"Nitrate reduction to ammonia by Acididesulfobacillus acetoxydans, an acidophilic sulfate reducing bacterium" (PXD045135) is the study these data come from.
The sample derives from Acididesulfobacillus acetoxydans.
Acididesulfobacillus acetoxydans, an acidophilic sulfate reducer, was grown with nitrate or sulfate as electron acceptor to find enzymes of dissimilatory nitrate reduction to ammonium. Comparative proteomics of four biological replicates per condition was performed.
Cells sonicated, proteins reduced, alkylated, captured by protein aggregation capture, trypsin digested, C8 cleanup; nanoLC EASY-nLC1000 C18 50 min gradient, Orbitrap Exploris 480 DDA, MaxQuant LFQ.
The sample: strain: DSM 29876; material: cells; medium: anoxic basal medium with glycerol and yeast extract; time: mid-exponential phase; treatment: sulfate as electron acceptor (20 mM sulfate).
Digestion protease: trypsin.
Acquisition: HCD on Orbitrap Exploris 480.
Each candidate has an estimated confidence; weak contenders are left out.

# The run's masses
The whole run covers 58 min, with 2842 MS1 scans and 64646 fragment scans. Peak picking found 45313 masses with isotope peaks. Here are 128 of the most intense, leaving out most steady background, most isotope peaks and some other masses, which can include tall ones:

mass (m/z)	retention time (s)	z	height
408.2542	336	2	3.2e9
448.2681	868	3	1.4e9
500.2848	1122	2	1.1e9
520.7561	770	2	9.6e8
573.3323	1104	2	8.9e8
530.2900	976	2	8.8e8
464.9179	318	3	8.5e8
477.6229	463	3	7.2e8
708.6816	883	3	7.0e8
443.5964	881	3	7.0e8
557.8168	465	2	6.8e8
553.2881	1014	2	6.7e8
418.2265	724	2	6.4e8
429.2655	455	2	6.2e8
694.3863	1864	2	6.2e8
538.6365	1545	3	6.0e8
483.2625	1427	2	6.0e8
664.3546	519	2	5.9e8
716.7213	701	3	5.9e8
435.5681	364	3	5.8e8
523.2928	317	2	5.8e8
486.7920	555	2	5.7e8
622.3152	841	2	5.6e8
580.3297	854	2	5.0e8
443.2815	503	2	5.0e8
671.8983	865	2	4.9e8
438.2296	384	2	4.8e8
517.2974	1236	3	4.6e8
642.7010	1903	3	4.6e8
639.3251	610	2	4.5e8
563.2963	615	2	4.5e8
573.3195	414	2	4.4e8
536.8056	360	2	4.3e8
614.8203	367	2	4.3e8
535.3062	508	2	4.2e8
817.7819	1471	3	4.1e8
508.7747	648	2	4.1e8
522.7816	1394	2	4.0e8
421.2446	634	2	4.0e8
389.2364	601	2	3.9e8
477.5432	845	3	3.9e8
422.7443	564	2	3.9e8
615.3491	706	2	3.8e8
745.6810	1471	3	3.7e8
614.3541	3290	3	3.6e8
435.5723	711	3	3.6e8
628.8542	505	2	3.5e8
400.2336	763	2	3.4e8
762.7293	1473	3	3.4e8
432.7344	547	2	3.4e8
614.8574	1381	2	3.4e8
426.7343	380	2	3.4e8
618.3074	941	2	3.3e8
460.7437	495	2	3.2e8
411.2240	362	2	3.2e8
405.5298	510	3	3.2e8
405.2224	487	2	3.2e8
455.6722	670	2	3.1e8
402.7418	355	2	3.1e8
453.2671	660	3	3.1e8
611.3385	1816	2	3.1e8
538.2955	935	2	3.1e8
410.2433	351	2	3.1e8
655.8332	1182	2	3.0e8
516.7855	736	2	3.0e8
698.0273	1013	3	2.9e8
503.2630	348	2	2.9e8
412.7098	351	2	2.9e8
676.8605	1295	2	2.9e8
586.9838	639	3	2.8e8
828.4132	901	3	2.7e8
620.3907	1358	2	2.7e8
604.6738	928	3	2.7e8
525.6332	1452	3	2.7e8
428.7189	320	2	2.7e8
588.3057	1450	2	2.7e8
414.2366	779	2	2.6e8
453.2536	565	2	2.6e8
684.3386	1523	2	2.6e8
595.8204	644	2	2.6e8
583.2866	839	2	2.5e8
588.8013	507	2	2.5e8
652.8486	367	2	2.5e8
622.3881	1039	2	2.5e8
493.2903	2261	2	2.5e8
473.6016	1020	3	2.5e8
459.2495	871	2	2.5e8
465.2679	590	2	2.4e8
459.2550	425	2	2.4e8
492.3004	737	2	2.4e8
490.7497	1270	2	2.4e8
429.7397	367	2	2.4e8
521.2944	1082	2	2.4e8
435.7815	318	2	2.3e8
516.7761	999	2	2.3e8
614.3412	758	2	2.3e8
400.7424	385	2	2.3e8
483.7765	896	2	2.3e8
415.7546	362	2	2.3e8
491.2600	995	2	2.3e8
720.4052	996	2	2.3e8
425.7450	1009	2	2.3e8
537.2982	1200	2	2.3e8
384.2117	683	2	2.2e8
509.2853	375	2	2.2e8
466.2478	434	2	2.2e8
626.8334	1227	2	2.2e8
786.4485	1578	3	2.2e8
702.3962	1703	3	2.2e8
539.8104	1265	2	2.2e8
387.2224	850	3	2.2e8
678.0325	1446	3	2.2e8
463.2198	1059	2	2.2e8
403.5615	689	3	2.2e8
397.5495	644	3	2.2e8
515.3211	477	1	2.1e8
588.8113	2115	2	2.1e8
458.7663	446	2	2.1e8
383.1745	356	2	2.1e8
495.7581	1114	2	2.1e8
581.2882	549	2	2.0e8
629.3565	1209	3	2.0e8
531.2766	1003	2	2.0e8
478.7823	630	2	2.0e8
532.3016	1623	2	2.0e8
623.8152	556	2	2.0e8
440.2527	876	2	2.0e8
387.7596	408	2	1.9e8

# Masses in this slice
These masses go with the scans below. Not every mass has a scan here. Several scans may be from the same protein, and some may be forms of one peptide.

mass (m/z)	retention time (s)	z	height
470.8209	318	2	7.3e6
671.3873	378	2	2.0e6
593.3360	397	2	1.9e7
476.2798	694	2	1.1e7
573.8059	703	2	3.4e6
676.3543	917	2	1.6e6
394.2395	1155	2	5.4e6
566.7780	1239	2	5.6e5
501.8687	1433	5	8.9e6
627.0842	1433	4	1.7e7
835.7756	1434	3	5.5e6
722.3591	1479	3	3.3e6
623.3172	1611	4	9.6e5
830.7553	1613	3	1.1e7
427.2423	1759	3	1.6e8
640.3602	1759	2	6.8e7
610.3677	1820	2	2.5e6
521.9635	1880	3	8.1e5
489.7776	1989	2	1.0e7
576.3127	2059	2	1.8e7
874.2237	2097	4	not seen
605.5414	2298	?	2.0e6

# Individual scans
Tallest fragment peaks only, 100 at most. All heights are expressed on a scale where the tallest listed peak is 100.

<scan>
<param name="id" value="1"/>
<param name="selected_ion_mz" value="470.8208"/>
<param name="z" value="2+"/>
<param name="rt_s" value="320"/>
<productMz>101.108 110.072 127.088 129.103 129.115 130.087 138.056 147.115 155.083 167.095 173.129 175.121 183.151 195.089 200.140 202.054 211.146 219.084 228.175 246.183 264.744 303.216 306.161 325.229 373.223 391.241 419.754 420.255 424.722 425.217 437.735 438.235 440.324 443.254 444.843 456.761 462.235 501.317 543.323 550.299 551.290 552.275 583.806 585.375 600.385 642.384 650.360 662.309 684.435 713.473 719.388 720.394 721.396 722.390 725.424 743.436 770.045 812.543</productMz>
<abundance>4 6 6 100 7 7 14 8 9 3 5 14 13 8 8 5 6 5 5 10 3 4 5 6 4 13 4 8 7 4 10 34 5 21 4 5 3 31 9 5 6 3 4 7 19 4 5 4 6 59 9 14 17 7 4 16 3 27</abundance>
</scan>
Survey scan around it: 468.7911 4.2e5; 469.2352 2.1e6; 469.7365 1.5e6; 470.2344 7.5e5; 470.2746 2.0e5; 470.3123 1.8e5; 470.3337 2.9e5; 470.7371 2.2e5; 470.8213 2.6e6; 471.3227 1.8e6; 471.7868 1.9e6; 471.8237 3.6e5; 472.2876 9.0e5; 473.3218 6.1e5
Plausible peptides:
#1 KVLVPTRK 0.99
Peak identities:
147.115 → y1
303.216 → y2
501.317 → y4
600.385 → y5
713.473 → y6
812.543 → y7
228.175 → b2
440.324 → b4
129.103 → y1-18
130.087 → y1-17
211.146 → b2-17
101.108 → a1
129.115 → Imm-R

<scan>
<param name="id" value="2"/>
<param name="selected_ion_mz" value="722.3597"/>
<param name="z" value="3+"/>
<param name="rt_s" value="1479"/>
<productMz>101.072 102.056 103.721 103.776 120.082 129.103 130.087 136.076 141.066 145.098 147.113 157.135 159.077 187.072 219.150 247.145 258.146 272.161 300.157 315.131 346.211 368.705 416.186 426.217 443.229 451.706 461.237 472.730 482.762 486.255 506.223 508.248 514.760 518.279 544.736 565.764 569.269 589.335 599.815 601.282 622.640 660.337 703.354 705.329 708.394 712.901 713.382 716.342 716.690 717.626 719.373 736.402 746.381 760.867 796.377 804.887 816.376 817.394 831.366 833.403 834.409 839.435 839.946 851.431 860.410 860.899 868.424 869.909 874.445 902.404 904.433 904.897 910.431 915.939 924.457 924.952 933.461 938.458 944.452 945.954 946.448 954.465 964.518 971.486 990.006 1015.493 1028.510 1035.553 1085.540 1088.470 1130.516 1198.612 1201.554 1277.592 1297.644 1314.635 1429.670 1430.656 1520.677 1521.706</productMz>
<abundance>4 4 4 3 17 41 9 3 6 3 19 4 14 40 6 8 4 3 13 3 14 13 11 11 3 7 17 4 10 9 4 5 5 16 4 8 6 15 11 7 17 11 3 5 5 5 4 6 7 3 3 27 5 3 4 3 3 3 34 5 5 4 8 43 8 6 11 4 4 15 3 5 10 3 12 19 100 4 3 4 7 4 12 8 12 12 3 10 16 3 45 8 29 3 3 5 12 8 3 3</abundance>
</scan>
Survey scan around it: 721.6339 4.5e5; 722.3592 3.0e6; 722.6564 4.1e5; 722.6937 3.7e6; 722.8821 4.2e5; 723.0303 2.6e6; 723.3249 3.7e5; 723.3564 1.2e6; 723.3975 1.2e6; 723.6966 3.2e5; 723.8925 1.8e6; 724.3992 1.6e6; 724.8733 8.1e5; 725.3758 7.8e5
Plausible peptides:
#1 GEIPAREDFDALDFKDAQK 0.99
Peak identities:
147.113 → y1
346.211 → y3
461.237 → y4
589.335 → y5
736.402 → y6
368.705 → y6(2+)
851.431 → y7
426.217 → y7(2+)
964.518 → y8
482.762 → y8(2+)
1035.553 → y9
518.279 → y9(2+)
1297.644 → y11
933.461 → y16(2+)
622.640 → y16(3+)
990.006 → y17(2+)
660.337 → y17(3+)
703.354 → y18(3+)
187.072 → b2
300.157 → b3
868.424 → b8
1015.493 → b9
508.248 → b9(2+)
1130.516 → b10
565.764 → b10(2+)
1201.554 → b11
601.282 → b11(2+)
1314.635 → b12
1429.670 → b13
910.431 → b16(2+)
945.954 → b17(2+)
129.103 → y1-18
130.087 → y1-17
258.146 → y2-17
443.229 → y4-18
719.373 → y6-17
834.409 → y7-17
924.457 → y16-18(2+)
924.952 → y16-17(2+)
159.077 → a2
272.161 → a3
716.690 → parent-17(3+)
315.131 → int(DAQ)
569.269 → int(PARED)
716.342 → int(PAREDF)
101.072 → Imm-Q
102.056 → Imm-E
120.082 → Imm-F
946.448 → b17(2+)+i

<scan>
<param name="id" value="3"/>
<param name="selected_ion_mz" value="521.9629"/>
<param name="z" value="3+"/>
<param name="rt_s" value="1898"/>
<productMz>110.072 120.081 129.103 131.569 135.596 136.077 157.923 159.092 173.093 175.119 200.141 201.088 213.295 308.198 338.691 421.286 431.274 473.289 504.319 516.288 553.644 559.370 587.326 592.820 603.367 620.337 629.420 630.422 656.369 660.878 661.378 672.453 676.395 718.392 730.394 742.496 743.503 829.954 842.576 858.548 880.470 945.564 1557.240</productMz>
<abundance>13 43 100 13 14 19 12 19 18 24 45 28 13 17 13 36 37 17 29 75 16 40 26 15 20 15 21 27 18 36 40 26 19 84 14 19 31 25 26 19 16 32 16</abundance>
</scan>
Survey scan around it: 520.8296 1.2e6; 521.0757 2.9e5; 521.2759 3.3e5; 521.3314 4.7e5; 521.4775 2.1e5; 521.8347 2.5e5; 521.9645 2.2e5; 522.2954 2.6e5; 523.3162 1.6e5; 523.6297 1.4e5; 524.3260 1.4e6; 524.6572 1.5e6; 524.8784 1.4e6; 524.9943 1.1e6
Plausible peptides:
#1 KDDFLSWLKKQR 0.99
Peak identities:
175.119 → y1
431.274 → y3
559.370 → y4
672.453 → y5
945.564 → y7
473.289 → y7(2+)
603.367 → y9(2+)
660.878 → y10(2+)
718.392 → y11(2+)
516.288 → parent-17(3+)
120.081 → Imm-F
159.092 → Imm-W
661.378 → y10(2+)+i

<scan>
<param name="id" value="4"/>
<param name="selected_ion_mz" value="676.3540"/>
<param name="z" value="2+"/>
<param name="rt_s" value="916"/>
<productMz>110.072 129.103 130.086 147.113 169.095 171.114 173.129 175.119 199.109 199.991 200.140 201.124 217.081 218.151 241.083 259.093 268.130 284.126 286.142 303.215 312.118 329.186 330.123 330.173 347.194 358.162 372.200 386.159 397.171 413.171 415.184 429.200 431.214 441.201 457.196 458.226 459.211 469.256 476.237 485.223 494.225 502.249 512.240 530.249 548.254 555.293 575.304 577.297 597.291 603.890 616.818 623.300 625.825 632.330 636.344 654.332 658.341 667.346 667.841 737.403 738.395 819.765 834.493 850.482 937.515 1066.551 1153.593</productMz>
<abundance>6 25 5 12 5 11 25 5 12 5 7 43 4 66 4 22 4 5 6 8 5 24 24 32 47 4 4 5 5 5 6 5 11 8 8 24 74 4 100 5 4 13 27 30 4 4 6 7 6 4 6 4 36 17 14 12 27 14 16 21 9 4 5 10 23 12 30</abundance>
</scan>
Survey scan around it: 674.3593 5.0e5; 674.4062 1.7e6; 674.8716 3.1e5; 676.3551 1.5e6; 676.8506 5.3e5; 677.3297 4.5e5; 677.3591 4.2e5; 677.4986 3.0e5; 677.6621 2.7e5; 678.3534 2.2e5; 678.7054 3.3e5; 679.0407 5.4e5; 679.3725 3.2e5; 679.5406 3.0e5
Plausible peptides:
#1 TPSESLTGFEKR 0.99
Peak identities:
175.119 → y1
303.215 → y2
636.344 → y5
737.403 → y6
850.482 → y7
937.515 → y8
469.256 → y8(2+)
1066.551 → y9
1153.593 → y10
577.297 → y10(2+)
625.825 → y11(2+)
199.109 → b2
286.142 → b3
415.184 → b4
616.818 → y11-18(2+)
268.130 → b3-18
397.171 → b4-18
597.291 → b6-18
171.114 → a2
667.346 → parent-18(2+)
667.841 → parent-17(2+)
431.214 → int(ESLT)

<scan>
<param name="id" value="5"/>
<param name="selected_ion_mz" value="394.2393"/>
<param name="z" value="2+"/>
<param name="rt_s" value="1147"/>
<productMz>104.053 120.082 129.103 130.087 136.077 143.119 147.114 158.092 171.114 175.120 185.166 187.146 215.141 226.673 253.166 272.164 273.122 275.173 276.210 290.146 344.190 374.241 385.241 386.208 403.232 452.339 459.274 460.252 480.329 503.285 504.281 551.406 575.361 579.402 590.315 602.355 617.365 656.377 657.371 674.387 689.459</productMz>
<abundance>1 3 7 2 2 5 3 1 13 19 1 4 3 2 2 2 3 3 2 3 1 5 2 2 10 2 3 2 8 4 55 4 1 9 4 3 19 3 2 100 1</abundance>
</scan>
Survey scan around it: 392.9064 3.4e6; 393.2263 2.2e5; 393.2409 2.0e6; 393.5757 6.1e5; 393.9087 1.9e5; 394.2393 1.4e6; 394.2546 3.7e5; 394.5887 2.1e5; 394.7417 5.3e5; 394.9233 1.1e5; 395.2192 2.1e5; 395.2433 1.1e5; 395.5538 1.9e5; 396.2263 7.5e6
Plausible peptides:
#1 IGITLDR 0.90
#2 LGLTQQK 0.10
Another sequence also explains some of the peaks.
Peak identities (first sequence):
175.120 → y1
290.146 → y2
403.232 → y3
504.281 → y4
617.365 → y5
674.387 → y6
171.114 → b2
158.092 → y1-17
273.122 → y2-17
386.208 → y3-17
656.377 → y6-18
143.119 → a2
187.146 → int(IT-28)
215.141 → int(IT)
272.164 → int(GIT)

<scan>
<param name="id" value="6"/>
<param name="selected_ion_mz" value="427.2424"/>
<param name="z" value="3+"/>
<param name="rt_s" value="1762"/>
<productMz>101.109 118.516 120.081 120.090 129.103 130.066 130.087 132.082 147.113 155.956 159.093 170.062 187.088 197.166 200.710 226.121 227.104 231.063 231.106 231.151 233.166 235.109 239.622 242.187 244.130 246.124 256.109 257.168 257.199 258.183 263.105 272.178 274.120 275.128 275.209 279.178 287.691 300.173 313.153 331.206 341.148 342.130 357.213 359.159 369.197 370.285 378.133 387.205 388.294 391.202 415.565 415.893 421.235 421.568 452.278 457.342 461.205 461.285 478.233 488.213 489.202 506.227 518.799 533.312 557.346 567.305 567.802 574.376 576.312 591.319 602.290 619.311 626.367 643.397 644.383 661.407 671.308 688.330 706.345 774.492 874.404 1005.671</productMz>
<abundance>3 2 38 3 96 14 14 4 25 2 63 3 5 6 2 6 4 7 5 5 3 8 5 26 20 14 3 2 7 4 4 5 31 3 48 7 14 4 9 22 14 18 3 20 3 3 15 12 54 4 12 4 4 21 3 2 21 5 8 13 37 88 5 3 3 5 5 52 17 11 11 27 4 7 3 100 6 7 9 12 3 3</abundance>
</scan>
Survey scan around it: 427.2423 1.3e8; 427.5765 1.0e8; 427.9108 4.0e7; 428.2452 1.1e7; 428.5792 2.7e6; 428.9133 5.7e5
Relative to scan 3, this peptide measures about 284.16 Da lighter. Shifted by that mass, divided by the ion's charge: that scan's y3 to 147.113 (y1 here), y4 to 275.209 (y2 here), y5 to 388.294 (y3 here), y7 to 661.407 (y5 here), y7(2+) to 331.206 (y5(2+) here).
Plausible peptides:
#1 KDDFLSWLKK 0.99
Peak identities:
147.113 → y1
275.209 → y2
388.294 → y3
574.376 → y4
287.691 → y4(2+)
661.407 → y5
331.206 → y5(2+)
774.492 → y6
461.285 → y7(2+)
518.799 → y8(2+)
576.312 → y9(2+)
244.130 → b2
359.159 → b3
506.227 → b4
619.311 → b5
706.345 → b6
567.305 → b9(2+)
129.103 → y1-18
130.087 → y1-17
257.199 → y2-18
258.183 → y2-17
370.285 → y3-18
557.346 → y4-17
279.178 → y4-17(2+)
643.397 → y5-18
644.383 → y5-17
452.278 → y7-18(2+)
567.802 → y9-17(2+)
226.121 → b2-18
227.104 → b2-17
341.148 → b3-18
342.130 → b3-17
488.213 → b4-18
489.202 → b4-17
602.290 → b5-17
688.330 → b6-18
101.109 → a1
478.233 → a4
591.319 → a5
421.235 → parent-18(3+)
421.568 → parent-17(3+)
231.063 → int(DD)
235.109 → int(DF-28)
242.187 → int(LK)
246.124 → int(SW-28)
256.109 → int(SW-18)
263.105 → int(DF)
272.178 → int(WL-28)
274.120 → int(SW)
300.173 → int(WL)
369.197 → int(LSW-18)
378.133 → int(DDF)
387.205 → int(LSW)
120.081 → Imm-F
159.093 → Imm-W

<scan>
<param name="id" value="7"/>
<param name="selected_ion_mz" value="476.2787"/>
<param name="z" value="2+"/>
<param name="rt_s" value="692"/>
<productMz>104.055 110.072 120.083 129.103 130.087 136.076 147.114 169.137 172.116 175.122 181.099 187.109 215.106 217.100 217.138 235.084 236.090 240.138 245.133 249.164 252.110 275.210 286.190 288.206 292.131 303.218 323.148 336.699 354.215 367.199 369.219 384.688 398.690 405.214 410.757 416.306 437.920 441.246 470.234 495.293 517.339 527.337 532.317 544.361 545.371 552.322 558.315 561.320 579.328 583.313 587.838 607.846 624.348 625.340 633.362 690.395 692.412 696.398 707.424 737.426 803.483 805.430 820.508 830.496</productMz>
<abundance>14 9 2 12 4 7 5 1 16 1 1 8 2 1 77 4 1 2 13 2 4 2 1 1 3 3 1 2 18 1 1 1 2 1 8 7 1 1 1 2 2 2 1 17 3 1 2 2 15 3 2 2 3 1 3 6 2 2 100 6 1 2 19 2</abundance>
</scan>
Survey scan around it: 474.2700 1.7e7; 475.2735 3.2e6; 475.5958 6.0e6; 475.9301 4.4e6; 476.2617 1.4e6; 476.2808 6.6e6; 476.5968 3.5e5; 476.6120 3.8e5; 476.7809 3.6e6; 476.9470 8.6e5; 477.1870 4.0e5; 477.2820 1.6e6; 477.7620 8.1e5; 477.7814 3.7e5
Plausible peptides:
#1 MIYQIRK 0.99
Peak identities:
147.114 → y1
303.218 → y2
544.361 → y4
707.424 → y5
354.215 → y5(2+)
820.508 → y6
410.757 → y6(2+)
245.133 → b2
129.103 → y1-18
130.087 → y1-17
286.190 → y2-17
527.337 → y4-17
690.395 → y5-17
803.483 → y6-17
217.138 → a2
292.131 → int(YQ)
405.214 → int(IYQ)
561.320 → int(YQIR)
104.055 → Imm-M
136.076 → Imm-Y

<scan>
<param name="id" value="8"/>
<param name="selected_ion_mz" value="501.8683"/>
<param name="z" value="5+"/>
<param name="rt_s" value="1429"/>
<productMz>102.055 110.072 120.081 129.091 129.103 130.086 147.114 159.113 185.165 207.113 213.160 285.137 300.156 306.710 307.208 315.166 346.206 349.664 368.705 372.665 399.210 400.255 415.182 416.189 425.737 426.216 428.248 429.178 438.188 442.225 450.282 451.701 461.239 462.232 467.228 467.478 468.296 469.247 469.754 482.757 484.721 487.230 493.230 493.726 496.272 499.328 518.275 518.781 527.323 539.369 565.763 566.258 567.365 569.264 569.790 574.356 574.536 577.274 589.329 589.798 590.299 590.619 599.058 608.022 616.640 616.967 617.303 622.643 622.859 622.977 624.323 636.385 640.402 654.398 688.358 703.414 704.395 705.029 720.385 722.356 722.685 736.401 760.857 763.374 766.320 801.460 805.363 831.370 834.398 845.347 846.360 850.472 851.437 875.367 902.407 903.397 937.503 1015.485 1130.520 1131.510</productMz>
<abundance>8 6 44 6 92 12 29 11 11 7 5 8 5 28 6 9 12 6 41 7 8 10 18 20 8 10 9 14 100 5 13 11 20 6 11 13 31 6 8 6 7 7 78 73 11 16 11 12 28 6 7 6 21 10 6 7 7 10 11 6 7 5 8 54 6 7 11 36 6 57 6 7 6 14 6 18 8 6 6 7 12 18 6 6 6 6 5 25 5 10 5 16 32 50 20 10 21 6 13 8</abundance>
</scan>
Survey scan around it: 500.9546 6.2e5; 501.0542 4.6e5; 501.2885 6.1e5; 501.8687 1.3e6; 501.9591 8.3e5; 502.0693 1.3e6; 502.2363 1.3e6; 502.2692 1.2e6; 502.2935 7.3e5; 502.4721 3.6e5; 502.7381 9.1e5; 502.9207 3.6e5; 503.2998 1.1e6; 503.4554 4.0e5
Compared with scan 2, this peptide measures about 340.25 Da heavier. Recurring here: that scan's y5, y6, y6(2+), y7, y7(2+), y8(2+), y9(2+) and y16(3+). Shifted by that mass: that scan's b2 to 527.323 (b5 here), b3 to 640.402 (b6 here).
Plausible peptides:
#1 IVKGEIPAREDFDALDFKDAQK 0.99
Peak identities:
147.114 → y1
346.206 → y3
461.239 → y4
589.329 → y5
736.401 → y6
368.705 → y6(2+)
851.437 → y7
426.216 → y7(2+)
482.757 → y8(2+)
518.275 → y9(2+)
590.299 → y15(3+)
622.643 → y16(3+)
722.356 → y19(3+)
213.160 → b2
527.323 → b5
640.402 → b6
129.103 → y1-18
130.086 → y1-17
834.398 → y7-17
185.165 → a2
499.328 → a5
300.156 → int(GEI)
315.166 → int(KGE)
415.182 → int(DALD)
428.248 → int(KGEI)
462.232 → int(FKDA)
102.055 → Imm-E
120.081 → Imm-F
518.781 → y9(2+)+i
622.977 → y16(3+)+i
722.685 → y19(3+)+i
Another precursor seems to contribute: RLPTVSFEDKLAK (3+, m/z 501.96): b4 468.296, b5 567.365, y5 574.356, b6 654.398, b7 801.460, y7 850.472, y8 937.503

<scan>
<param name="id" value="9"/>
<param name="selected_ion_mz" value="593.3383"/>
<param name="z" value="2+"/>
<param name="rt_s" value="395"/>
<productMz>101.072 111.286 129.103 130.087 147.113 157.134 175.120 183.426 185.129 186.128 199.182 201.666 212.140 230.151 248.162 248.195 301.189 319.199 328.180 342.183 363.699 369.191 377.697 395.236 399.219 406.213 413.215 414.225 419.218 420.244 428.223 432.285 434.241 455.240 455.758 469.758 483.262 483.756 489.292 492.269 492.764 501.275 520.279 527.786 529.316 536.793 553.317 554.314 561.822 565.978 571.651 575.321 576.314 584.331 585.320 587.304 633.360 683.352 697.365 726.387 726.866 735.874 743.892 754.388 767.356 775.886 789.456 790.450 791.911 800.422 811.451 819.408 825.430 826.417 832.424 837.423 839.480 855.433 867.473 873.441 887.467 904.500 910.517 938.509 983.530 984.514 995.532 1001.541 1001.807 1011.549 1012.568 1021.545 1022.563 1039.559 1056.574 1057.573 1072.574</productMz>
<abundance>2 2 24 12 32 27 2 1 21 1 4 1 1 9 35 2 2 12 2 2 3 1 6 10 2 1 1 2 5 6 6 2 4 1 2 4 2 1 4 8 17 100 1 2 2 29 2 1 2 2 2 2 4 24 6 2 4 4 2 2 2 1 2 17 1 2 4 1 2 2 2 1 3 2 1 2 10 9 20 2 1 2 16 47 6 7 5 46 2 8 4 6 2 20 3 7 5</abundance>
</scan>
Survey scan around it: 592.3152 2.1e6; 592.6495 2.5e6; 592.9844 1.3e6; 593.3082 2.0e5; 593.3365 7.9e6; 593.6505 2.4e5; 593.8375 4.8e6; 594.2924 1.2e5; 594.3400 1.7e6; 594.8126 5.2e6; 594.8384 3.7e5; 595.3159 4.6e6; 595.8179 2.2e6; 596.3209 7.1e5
Plausible peptides:
#1 LAPDRGSGLATK 0.99
Peak identities:
147.113 → y1
248.162 → y2
319.199 → y3
432.285 → y4
633.360 → y7
789.456 → y8
395.236 → y8(2+)
1001.541 → y10
501.275 → y10(2+)
1072.574 → y11
536.793 → y11(2+)
185.129 → b2
553.317 → b5
697.365 → b7
754.388 → b8
377.697 → b8(2+)
867.473 → b9
434.241 → b9(2+)
938.509 → b10
469.758 → b10(2+)
1039.559 → b11
520.279 → b11(2+)
129.103 → y1-18
130.087 → y1-17
230.151 → y2-18
301.189 → y3-18
887.467 → y9-17
983.530 → y10-18
984.514 → y10-17
492.269 → y10-18(2+)
492.764 → y10-17(2+)
527.786 → y11-18(2+)
1021.545 → b11-18
157.134 → a2
839.480 → a9
910.517 → a10
584.331 → parent-18(2+)
369.191 → int(PDR)

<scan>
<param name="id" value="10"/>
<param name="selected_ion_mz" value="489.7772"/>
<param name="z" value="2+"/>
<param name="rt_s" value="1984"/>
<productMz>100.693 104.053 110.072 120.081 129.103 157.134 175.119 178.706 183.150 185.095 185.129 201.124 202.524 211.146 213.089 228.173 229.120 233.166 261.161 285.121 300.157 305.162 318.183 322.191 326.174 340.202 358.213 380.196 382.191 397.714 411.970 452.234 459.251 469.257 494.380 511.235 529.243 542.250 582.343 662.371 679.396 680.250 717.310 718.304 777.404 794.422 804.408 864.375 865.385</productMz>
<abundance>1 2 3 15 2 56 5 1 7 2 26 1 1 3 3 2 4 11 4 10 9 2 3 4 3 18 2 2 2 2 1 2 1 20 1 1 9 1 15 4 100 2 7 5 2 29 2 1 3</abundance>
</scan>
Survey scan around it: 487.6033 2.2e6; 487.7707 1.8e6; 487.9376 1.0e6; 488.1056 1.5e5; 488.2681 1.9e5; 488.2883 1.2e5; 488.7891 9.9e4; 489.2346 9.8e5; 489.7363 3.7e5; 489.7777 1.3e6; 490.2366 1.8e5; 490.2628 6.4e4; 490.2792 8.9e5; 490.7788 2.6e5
Plausible peptides:
#1 ALDPLFFR 0.99
Peak identities:
175.119 → y1
322.191 → y2
469.257 → y3
582.343 → y4
679.396 → y5
340.202 → y5(2+)
794.422 → y6
397.714 → y6(2+)
185.129 → b2
300.157 → b3
305.162 → y2-17
452.234 → y3-17
662.371 → y5-17
777.404 → y6-17
157.134 → a2
183.150 → int(PL-28)
201.124 → int(LD-28)
211.146 → int(PL)
213.089 → int(DP)
229.120 → int(LD)
326.174 → int(LDP)
358.213 → int(PLF)
120.081 → Imm-F
Another precursor seems to contribute: LFGMPFHE (2+, m/z 489.23): b2 261.161, y2 285.121, b3 318.183, y4 529.243, y6 717.310, y7 864.375

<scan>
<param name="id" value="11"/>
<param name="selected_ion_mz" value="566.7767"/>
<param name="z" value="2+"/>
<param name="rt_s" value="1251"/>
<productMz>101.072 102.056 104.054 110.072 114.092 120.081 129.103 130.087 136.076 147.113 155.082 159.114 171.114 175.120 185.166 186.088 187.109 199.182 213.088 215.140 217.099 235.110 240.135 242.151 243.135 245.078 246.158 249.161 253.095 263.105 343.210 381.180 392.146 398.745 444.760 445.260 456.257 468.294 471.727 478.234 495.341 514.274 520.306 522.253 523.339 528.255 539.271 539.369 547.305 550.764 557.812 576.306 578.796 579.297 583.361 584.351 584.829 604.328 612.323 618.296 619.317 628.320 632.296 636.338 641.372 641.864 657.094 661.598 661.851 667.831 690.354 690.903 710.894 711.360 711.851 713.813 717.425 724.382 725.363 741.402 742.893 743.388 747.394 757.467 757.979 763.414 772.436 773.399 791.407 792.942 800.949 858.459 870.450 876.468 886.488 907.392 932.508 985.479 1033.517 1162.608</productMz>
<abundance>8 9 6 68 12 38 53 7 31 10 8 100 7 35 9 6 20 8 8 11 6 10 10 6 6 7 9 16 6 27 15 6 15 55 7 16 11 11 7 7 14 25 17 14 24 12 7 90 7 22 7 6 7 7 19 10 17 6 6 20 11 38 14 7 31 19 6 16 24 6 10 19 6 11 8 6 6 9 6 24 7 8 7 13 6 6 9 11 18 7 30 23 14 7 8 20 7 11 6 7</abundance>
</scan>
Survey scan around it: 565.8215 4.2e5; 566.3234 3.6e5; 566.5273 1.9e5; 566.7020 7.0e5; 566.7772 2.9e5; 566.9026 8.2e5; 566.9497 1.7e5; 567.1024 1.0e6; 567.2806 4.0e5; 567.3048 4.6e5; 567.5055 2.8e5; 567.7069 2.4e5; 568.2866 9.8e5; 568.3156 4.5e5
Plausible peptides:
#1 FDELNGNPAR 0.99
Peak identities:
175.120 → y1
246.158 → y2
343.210 → y3
514.274 → y5
628.320 → y6
741.402 → y7
870.450 → y8
985.479 → y9
263.105 → b2
392.146 → b3
724.382 → y7-17
235.110 → a2
102.056 → Imm-E
120.081 → Imm-F

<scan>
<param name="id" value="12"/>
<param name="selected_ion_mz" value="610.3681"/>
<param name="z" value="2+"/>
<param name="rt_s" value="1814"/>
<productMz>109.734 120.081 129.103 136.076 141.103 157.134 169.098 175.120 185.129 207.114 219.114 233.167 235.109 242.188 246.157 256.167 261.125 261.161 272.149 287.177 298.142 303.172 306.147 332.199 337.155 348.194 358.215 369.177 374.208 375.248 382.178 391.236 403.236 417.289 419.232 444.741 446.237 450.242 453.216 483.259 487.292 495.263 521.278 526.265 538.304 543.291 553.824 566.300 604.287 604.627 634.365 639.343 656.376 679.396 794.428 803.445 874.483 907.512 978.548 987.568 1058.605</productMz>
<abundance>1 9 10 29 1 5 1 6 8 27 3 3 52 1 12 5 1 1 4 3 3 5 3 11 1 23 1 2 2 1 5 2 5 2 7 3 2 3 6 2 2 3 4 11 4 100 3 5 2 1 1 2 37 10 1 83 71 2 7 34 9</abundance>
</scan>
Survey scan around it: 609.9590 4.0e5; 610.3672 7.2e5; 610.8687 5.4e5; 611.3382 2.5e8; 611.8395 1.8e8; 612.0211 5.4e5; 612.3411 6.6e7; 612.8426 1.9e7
Against scan 10, the neutral mass is about 241.18 Da heavier. Recurring here: scan 10's y1, y5 and y6.
Plausible peptides:
#1 IKALDPLFFR 0.90
Peak identities:
175.120 → y1
679.396 → y5
794.428 → y6
907.512 → y7
978.548 → y8
553.824 → y9(2+)
242.188 → b2
120.081 → Imm-F
Another precursor seems to contribute: YALAFIPAEAR (2+, m/z 611.34): b2 235.109, y2 246.157, b3 348.194, b4 419.232, y4 446.237, y5 543.291, b5 566.300, y6 656.376, y7 803.445, y8 874.483, y9 987.568, y10 1058.605

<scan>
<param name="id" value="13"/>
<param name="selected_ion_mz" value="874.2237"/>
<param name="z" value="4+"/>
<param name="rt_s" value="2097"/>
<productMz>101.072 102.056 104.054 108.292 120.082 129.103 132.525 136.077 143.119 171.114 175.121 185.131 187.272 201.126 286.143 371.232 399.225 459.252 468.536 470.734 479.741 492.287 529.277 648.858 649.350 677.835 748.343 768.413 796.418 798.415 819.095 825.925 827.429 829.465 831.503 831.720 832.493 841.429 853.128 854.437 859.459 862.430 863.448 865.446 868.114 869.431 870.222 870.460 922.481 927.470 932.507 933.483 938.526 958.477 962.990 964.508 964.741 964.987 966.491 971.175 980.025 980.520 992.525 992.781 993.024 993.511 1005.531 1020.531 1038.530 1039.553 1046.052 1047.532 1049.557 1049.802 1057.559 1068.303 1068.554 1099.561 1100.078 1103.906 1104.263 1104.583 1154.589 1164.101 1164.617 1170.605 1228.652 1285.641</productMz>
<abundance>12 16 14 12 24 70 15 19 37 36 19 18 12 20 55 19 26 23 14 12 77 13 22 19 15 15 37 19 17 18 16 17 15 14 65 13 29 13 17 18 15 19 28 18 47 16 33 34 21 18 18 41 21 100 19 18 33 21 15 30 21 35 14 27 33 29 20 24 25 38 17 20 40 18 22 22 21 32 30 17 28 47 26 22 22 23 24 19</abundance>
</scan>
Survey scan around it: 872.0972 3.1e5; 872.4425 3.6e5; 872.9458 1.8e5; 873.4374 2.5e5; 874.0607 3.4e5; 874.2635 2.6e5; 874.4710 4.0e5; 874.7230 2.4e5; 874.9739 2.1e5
Plausible peptides:
#1 LAPDRGSGLATKETSFLVDYEGLELPNKGFIR 0.90
Peak identities:
175.121 → y1
492.287 → y4
768.413 → y13(2+)
825.925 → y14(2+)
1005.531 → y17(2+)
1099.561 → y19(2+)
1164.101 → y20(2+)
819.095 → y21(3+)
1103.906 → y30(3+)
185.131 → b2
1039.553 → b11
648.858 → b13(2+)
980.025 → b19(2+)
1154.589 → b22(2+)
1020.531 → b29(3+)
102.056 → Imm-E
120.082 → Imm-F
136.077 → Imm-Y
980.520 → b19(2+)+i

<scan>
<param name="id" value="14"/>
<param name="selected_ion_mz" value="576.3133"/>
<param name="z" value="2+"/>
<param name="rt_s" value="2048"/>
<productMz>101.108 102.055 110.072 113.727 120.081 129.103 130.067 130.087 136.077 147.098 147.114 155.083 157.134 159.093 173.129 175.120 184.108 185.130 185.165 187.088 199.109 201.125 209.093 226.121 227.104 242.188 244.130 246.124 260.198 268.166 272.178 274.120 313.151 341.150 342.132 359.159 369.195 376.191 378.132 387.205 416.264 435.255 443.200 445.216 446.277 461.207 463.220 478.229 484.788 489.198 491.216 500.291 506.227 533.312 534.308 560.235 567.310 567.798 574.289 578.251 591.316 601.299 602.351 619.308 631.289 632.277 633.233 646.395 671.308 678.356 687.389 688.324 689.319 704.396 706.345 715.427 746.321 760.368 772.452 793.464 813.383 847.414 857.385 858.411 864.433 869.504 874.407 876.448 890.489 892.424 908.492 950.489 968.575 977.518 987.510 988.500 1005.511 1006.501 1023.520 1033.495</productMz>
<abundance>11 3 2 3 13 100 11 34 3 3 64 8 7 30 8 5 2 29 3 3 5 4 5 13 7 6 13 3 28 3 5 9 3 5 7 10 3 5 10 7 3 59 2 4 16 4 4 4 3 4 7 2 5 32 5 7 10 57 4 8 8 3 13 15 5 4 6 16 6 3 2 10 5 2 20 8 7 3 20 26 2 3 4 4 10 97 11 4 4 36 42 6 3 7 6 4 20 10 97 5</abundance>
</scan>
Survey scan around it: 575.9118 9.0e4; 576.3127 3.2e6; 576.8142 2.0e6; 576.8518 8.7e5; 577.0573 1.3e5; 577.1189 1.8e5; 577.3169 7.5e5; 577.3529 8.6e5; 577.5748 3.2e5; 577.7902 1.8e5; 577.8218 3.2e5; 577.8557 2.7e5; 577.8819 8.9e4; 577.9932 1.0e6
Compared with scan 6, the neutral mass is about 128.09 Da lighter. Recurring here: scan 6's b2, b3, b4, b5, b6 and y1. Shifted by that mass: scan 6's y3 to 260.198 (y2 here), y4 to 446.277 (y3 here), y5 to 533.312 (y4 here), y6 to 646.395 (y5 here).
Plausible peptides:
#1 KDDFLSWLK 0.99
Peak identities:
147.114 → y1
260.198 → y2
446.277 → y3
533.312 → y4
646.395 → y5
793.464 → y6
908.492 → y7
1023.520 → y8
244.130 → b2
359.159 → b3
506.227 → b4
619.308 → b5
706.345 → b6
892.424 → b7
1005.511 → b8
129.103 → y1-18
130.087 → y1-17
242.188 → y2-18
890.489 → y7-18
1006.501 → y8-17
226.121 → b2-18
227.104 → b2-17
341.150 → b3-18
342.132 → b3-17
489.198 → b4-17
601.299 → b5-18
689.319 → b6-17
874.407 → b7-18
101.108 → a1
478.229 → a4
591.316 → a5
864.433 → a7
977.518 → a8
567.310 → parent-18(2+)
567.798 → parent-17(2+)
173.129 → int(LS-28)
201.125 → int(LS)
246.124 → int(SW-28)
274.120 → int(SW)
369.195 → int(LSW-18)
376.191 → int(DFL)
378.132 → int(DDF)
387.205 → int(LSW)
463.220 → int(DFLS)
491.216 → int(DDFL)
500.291 → int(LSWL)
120.081 → Imm-F
159.093 → Imm-W
Another precursor seems to contribute: LAVPGLWLQR (2+, m/z 576.85): y1 175.120, b2 185.130, y3 416.264, y5 715.427, y6 772.452, y7 869.504, y8 968.575

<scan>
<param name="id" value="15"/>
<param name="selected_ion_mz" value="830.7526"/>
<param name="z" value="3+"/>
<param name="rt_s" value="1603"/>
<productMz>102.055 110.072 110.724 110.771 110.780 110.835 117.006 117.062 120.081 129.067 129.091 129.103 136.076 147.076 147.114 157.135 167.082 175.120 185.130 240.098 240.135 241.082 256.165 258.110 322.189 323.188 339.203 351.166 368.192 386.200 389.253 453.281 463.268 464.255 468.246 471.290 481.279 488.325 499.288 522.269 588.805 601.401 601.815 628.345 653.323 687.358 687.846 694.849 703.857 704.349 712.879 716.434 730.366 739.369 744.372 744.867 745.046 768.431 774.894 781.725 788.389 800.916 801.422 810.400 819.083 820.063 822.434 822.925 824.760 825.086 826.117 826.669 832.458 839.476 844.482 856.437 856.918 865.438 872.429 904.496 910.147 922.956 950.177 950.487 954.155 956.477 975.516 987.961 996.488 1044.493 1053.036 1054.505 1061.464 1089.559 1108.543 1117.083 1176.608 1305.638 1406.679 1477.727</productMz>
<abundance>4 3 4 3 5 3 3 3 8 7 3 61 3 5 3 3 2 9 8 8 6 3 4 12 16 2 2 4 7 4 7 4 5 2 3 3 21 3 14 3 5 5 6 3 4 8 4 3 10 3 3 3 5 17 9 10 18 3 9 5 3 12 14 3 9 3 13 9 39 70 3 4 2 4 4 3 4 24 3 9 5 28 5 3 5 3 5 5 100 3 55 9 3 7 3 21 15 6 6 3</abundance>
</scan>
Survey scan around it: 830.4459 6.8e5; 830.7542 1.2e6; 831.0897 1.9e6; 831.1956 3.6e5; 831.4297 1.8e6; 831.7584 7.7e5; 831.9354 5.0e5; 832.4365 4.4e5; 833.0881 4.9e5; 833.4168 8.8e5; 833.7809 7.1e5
Plausible peptides:
#1 EQKIFDELNGNPARLNEAEFR 0.99
Peak identities:
175.120 → y1
322.189 → y2
522.269 → y4
601.815 → y10(2+)
687.358 → y12(2+)
744.372 → y13(2+)
800.916 → y14(2+)
865.438 → y15(2+)
922.956 → y16(2+)
996.488 → y17(2+)
1053.036 → y18(2+)
1117.083 → y19(2+)
258.110 → b2
386.200 → b3
499.288 → b4
856.437 → y15-18(2+)
856.918 → y15-17(2+)
987.961 → y17-17(2+)
240.098 → b2-18
241.082 → b2-17
368.192 → b3-18
481.279 → b4-18
628.345 → b5-18
872.429 → b7-18
102.055 → a1
824.760 → parent-18(3+)
825.086 → parent-17(3+)
120.081 → Imm-F
744.867 → y13(2+)+i
801.422 → y14(2+)+i

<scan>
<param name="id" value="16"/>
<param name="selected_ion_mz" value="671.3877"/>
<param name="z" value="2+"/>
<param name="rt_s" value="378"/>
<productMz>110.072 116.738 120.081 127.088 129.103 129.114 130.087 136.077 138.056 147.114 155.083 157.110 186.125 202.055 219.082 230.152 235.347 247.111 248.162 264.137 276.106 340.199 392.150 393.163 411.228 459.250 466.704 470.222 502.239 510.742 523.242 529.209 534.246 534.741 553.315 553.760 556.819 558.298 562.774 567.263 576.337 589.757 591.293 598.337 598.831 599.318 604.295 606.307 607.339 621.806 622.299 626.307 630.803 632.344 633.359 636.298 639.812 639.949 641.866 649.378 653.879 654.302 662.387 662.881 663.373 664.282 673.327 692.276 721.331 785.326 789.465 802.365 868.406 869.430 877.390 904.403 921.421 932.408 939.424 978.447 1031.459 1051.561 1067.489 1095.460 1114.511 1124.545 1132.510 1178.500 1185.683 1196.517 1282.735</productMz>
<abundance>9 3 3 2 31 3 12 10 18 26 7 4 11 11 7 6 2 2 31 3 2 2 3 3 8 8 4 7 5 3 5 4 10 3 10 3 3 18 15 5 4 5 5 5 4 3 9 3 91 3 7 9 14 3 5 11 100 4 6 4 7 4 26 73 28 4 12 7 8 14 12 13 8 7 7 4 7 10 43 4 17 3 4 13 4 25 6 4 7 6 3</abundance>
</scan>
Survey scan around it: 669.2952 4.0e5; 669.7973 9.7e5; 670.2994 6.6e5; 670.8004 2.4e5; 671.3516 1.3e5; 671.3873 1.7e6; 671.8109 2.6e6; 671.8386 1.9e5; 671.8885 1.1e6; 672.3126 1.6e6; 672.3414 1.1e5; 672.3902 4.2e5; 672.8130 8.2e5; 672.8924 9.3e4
Compared with scan 9, this peptide measures about 156.10 Da heavier. The peaks in common include scan 9's y1, y2, y7 and y8. Moved by the same mass, divided by the ion's charge: scan 9's b11(2+) to 598.337 (b12(2+) here).
Plausible peptides:
#1 RLAPDRGSGLATK 0.90
Peak identities:
147.114 → y1
248.162 → y2
576.337 → y6
633.359 → y7
789.465 → y8
1185.683 → y12
553.315 → b5
598.337 → b12(2+)
129.103 → y1-18
130.087 → y1-17
230.152 → y2-18
129.114 → a1
662.387 → parent-18(2+)
662.881 → parent-17(2+)
Another precursor seems to contribute: AM[Oxidation]GKHEDFYTK (2+, m/z 671.81): b2 219.082, y3 411.228, y4 558.298, y5 673.327, b7 785.326, y6 802.365, y7 939.424, b9 1095.460, y9 1124.545, b10 1196.517

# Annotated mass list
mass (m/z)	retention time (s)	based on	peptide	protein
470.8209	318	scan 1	KVLVPTRK	4Fe-4S ferredoxin-type, iron-sulphur binding domain protein (A0A8S0X1U4)
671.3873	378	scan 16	RLAPDRGSGLATK	CRISPR-associated protein, Cmr3 (A0A8S0Y4A1)
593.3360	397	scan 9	LAPDRGSGLATK	CRISPR-associated protein, Cmr3 (A0A8S0Y4A1)
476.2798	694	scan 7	MIYQIRK	4Fe-4S ferredoxin-type, iron-sulphur binding domain protein (A0A8S0X1U4)
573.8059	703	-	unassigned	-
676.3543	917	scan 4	TPSESLTGFEKR	Uncharacterized protein (A0A8S0XAB8)
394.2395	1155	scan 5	IGITLDR	CRISPR-associated protein, Cmr3 (A0A8S0Y4A1)
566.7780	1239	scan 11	FDELNGNPAR	4Fe-4S ferredoxin-type, iron-sulphur binding domain protein (A0A8S0X1U4)
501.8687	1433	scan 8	IVKGEIPAREDFDALDFKDAQK	Uncharacterized protein (A0A8S0XAB8)
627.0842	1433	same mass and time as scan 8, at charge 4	IVKGEIPAREDFDALDFKDAQK	Uncharacterized protein (A0A8S0XAB8)
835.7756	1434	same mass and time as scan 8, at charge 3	IVKGEIPAREDFDALDFKDAQK	Uncharacterized protein (A0A8S0XAB8)
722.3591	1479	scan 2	GEIPAREDFDALDFKDAQK	Uncharacterized protein (A0A8S0XAB8)
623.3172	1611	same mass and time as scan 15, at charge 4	EQKIFDELNGNPARLNEAEFR	4Fe-4S ferredoxin-type, iron-sulphur binding domain protein (A0A8S0X1U4)
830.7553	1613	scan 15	EQKIFDELNGNPARLNEAEFR	4Fe-4S ferredoxin-type, iron-sulphur binding domain protein (A0A8S0X1U4)
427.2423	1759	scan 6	KDDFLSWLKK	4Fe-4S ferredoxin-type, iron-sulphur binding domain protein (A0A8S0X1U4)
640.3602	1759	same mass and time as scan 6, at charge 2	KDDFLSWLKK	4Fe-4S ferredoxin-type, iron-sulphur binding domain protein (A0A8S0X1U4)
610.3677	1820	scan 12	IKALDPLFFR	CRISPR-associated protein, Cmr3 (A0A8S0Y4A1)
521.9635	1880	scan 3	KDDFLSWLKKQR	4Fe-4S ferredoxin-type, iron-sulphur binding domain protein (A0A8S0X1U4)
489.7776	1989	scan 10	ALDPLFFR	CRISPR-associated protein, Cmr3 (A0A8S0Y4A1)
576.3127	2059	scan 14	KDDFLSWLK	4Fe-4S ferredoxin-type, iron-sulphur binding domain protein (A0A8S0X1U4)
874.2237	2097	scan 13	LAPDRGSGLATKETSFLVDYEGLELPNKGFIR	CRISPR-associated protein, Cmr3 (A0A8S0Y4A1)
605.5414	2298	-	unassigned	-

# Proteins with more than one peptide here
- Scans 1, 3, 6, 7, 11, 14 and 15: 7 peptides of 4Fe-4S ferredoxin-type, iron-sulphur binding domain protein (DEACI_4124, A0A8S0X1U4). These scans cover residues 1-18, 22-29 and 191-211 of its 343 residues.
- Scans 2, 4 and 8: 3 peptides of Uncharacterized protein (DEACI_0292, A0A8S0XAB8). These scans cover residues 38-49 and 74-95 of its 220 residues.
- Scans 5, 9, 10, 12, 13 and 16: 6 peptides of CRISPR-associated protein, Cmr3 (DEACI_0432, A0A8S0Y4A1). These scans cover residues 5-14, 167-173 and 190-222 of its 361 residues.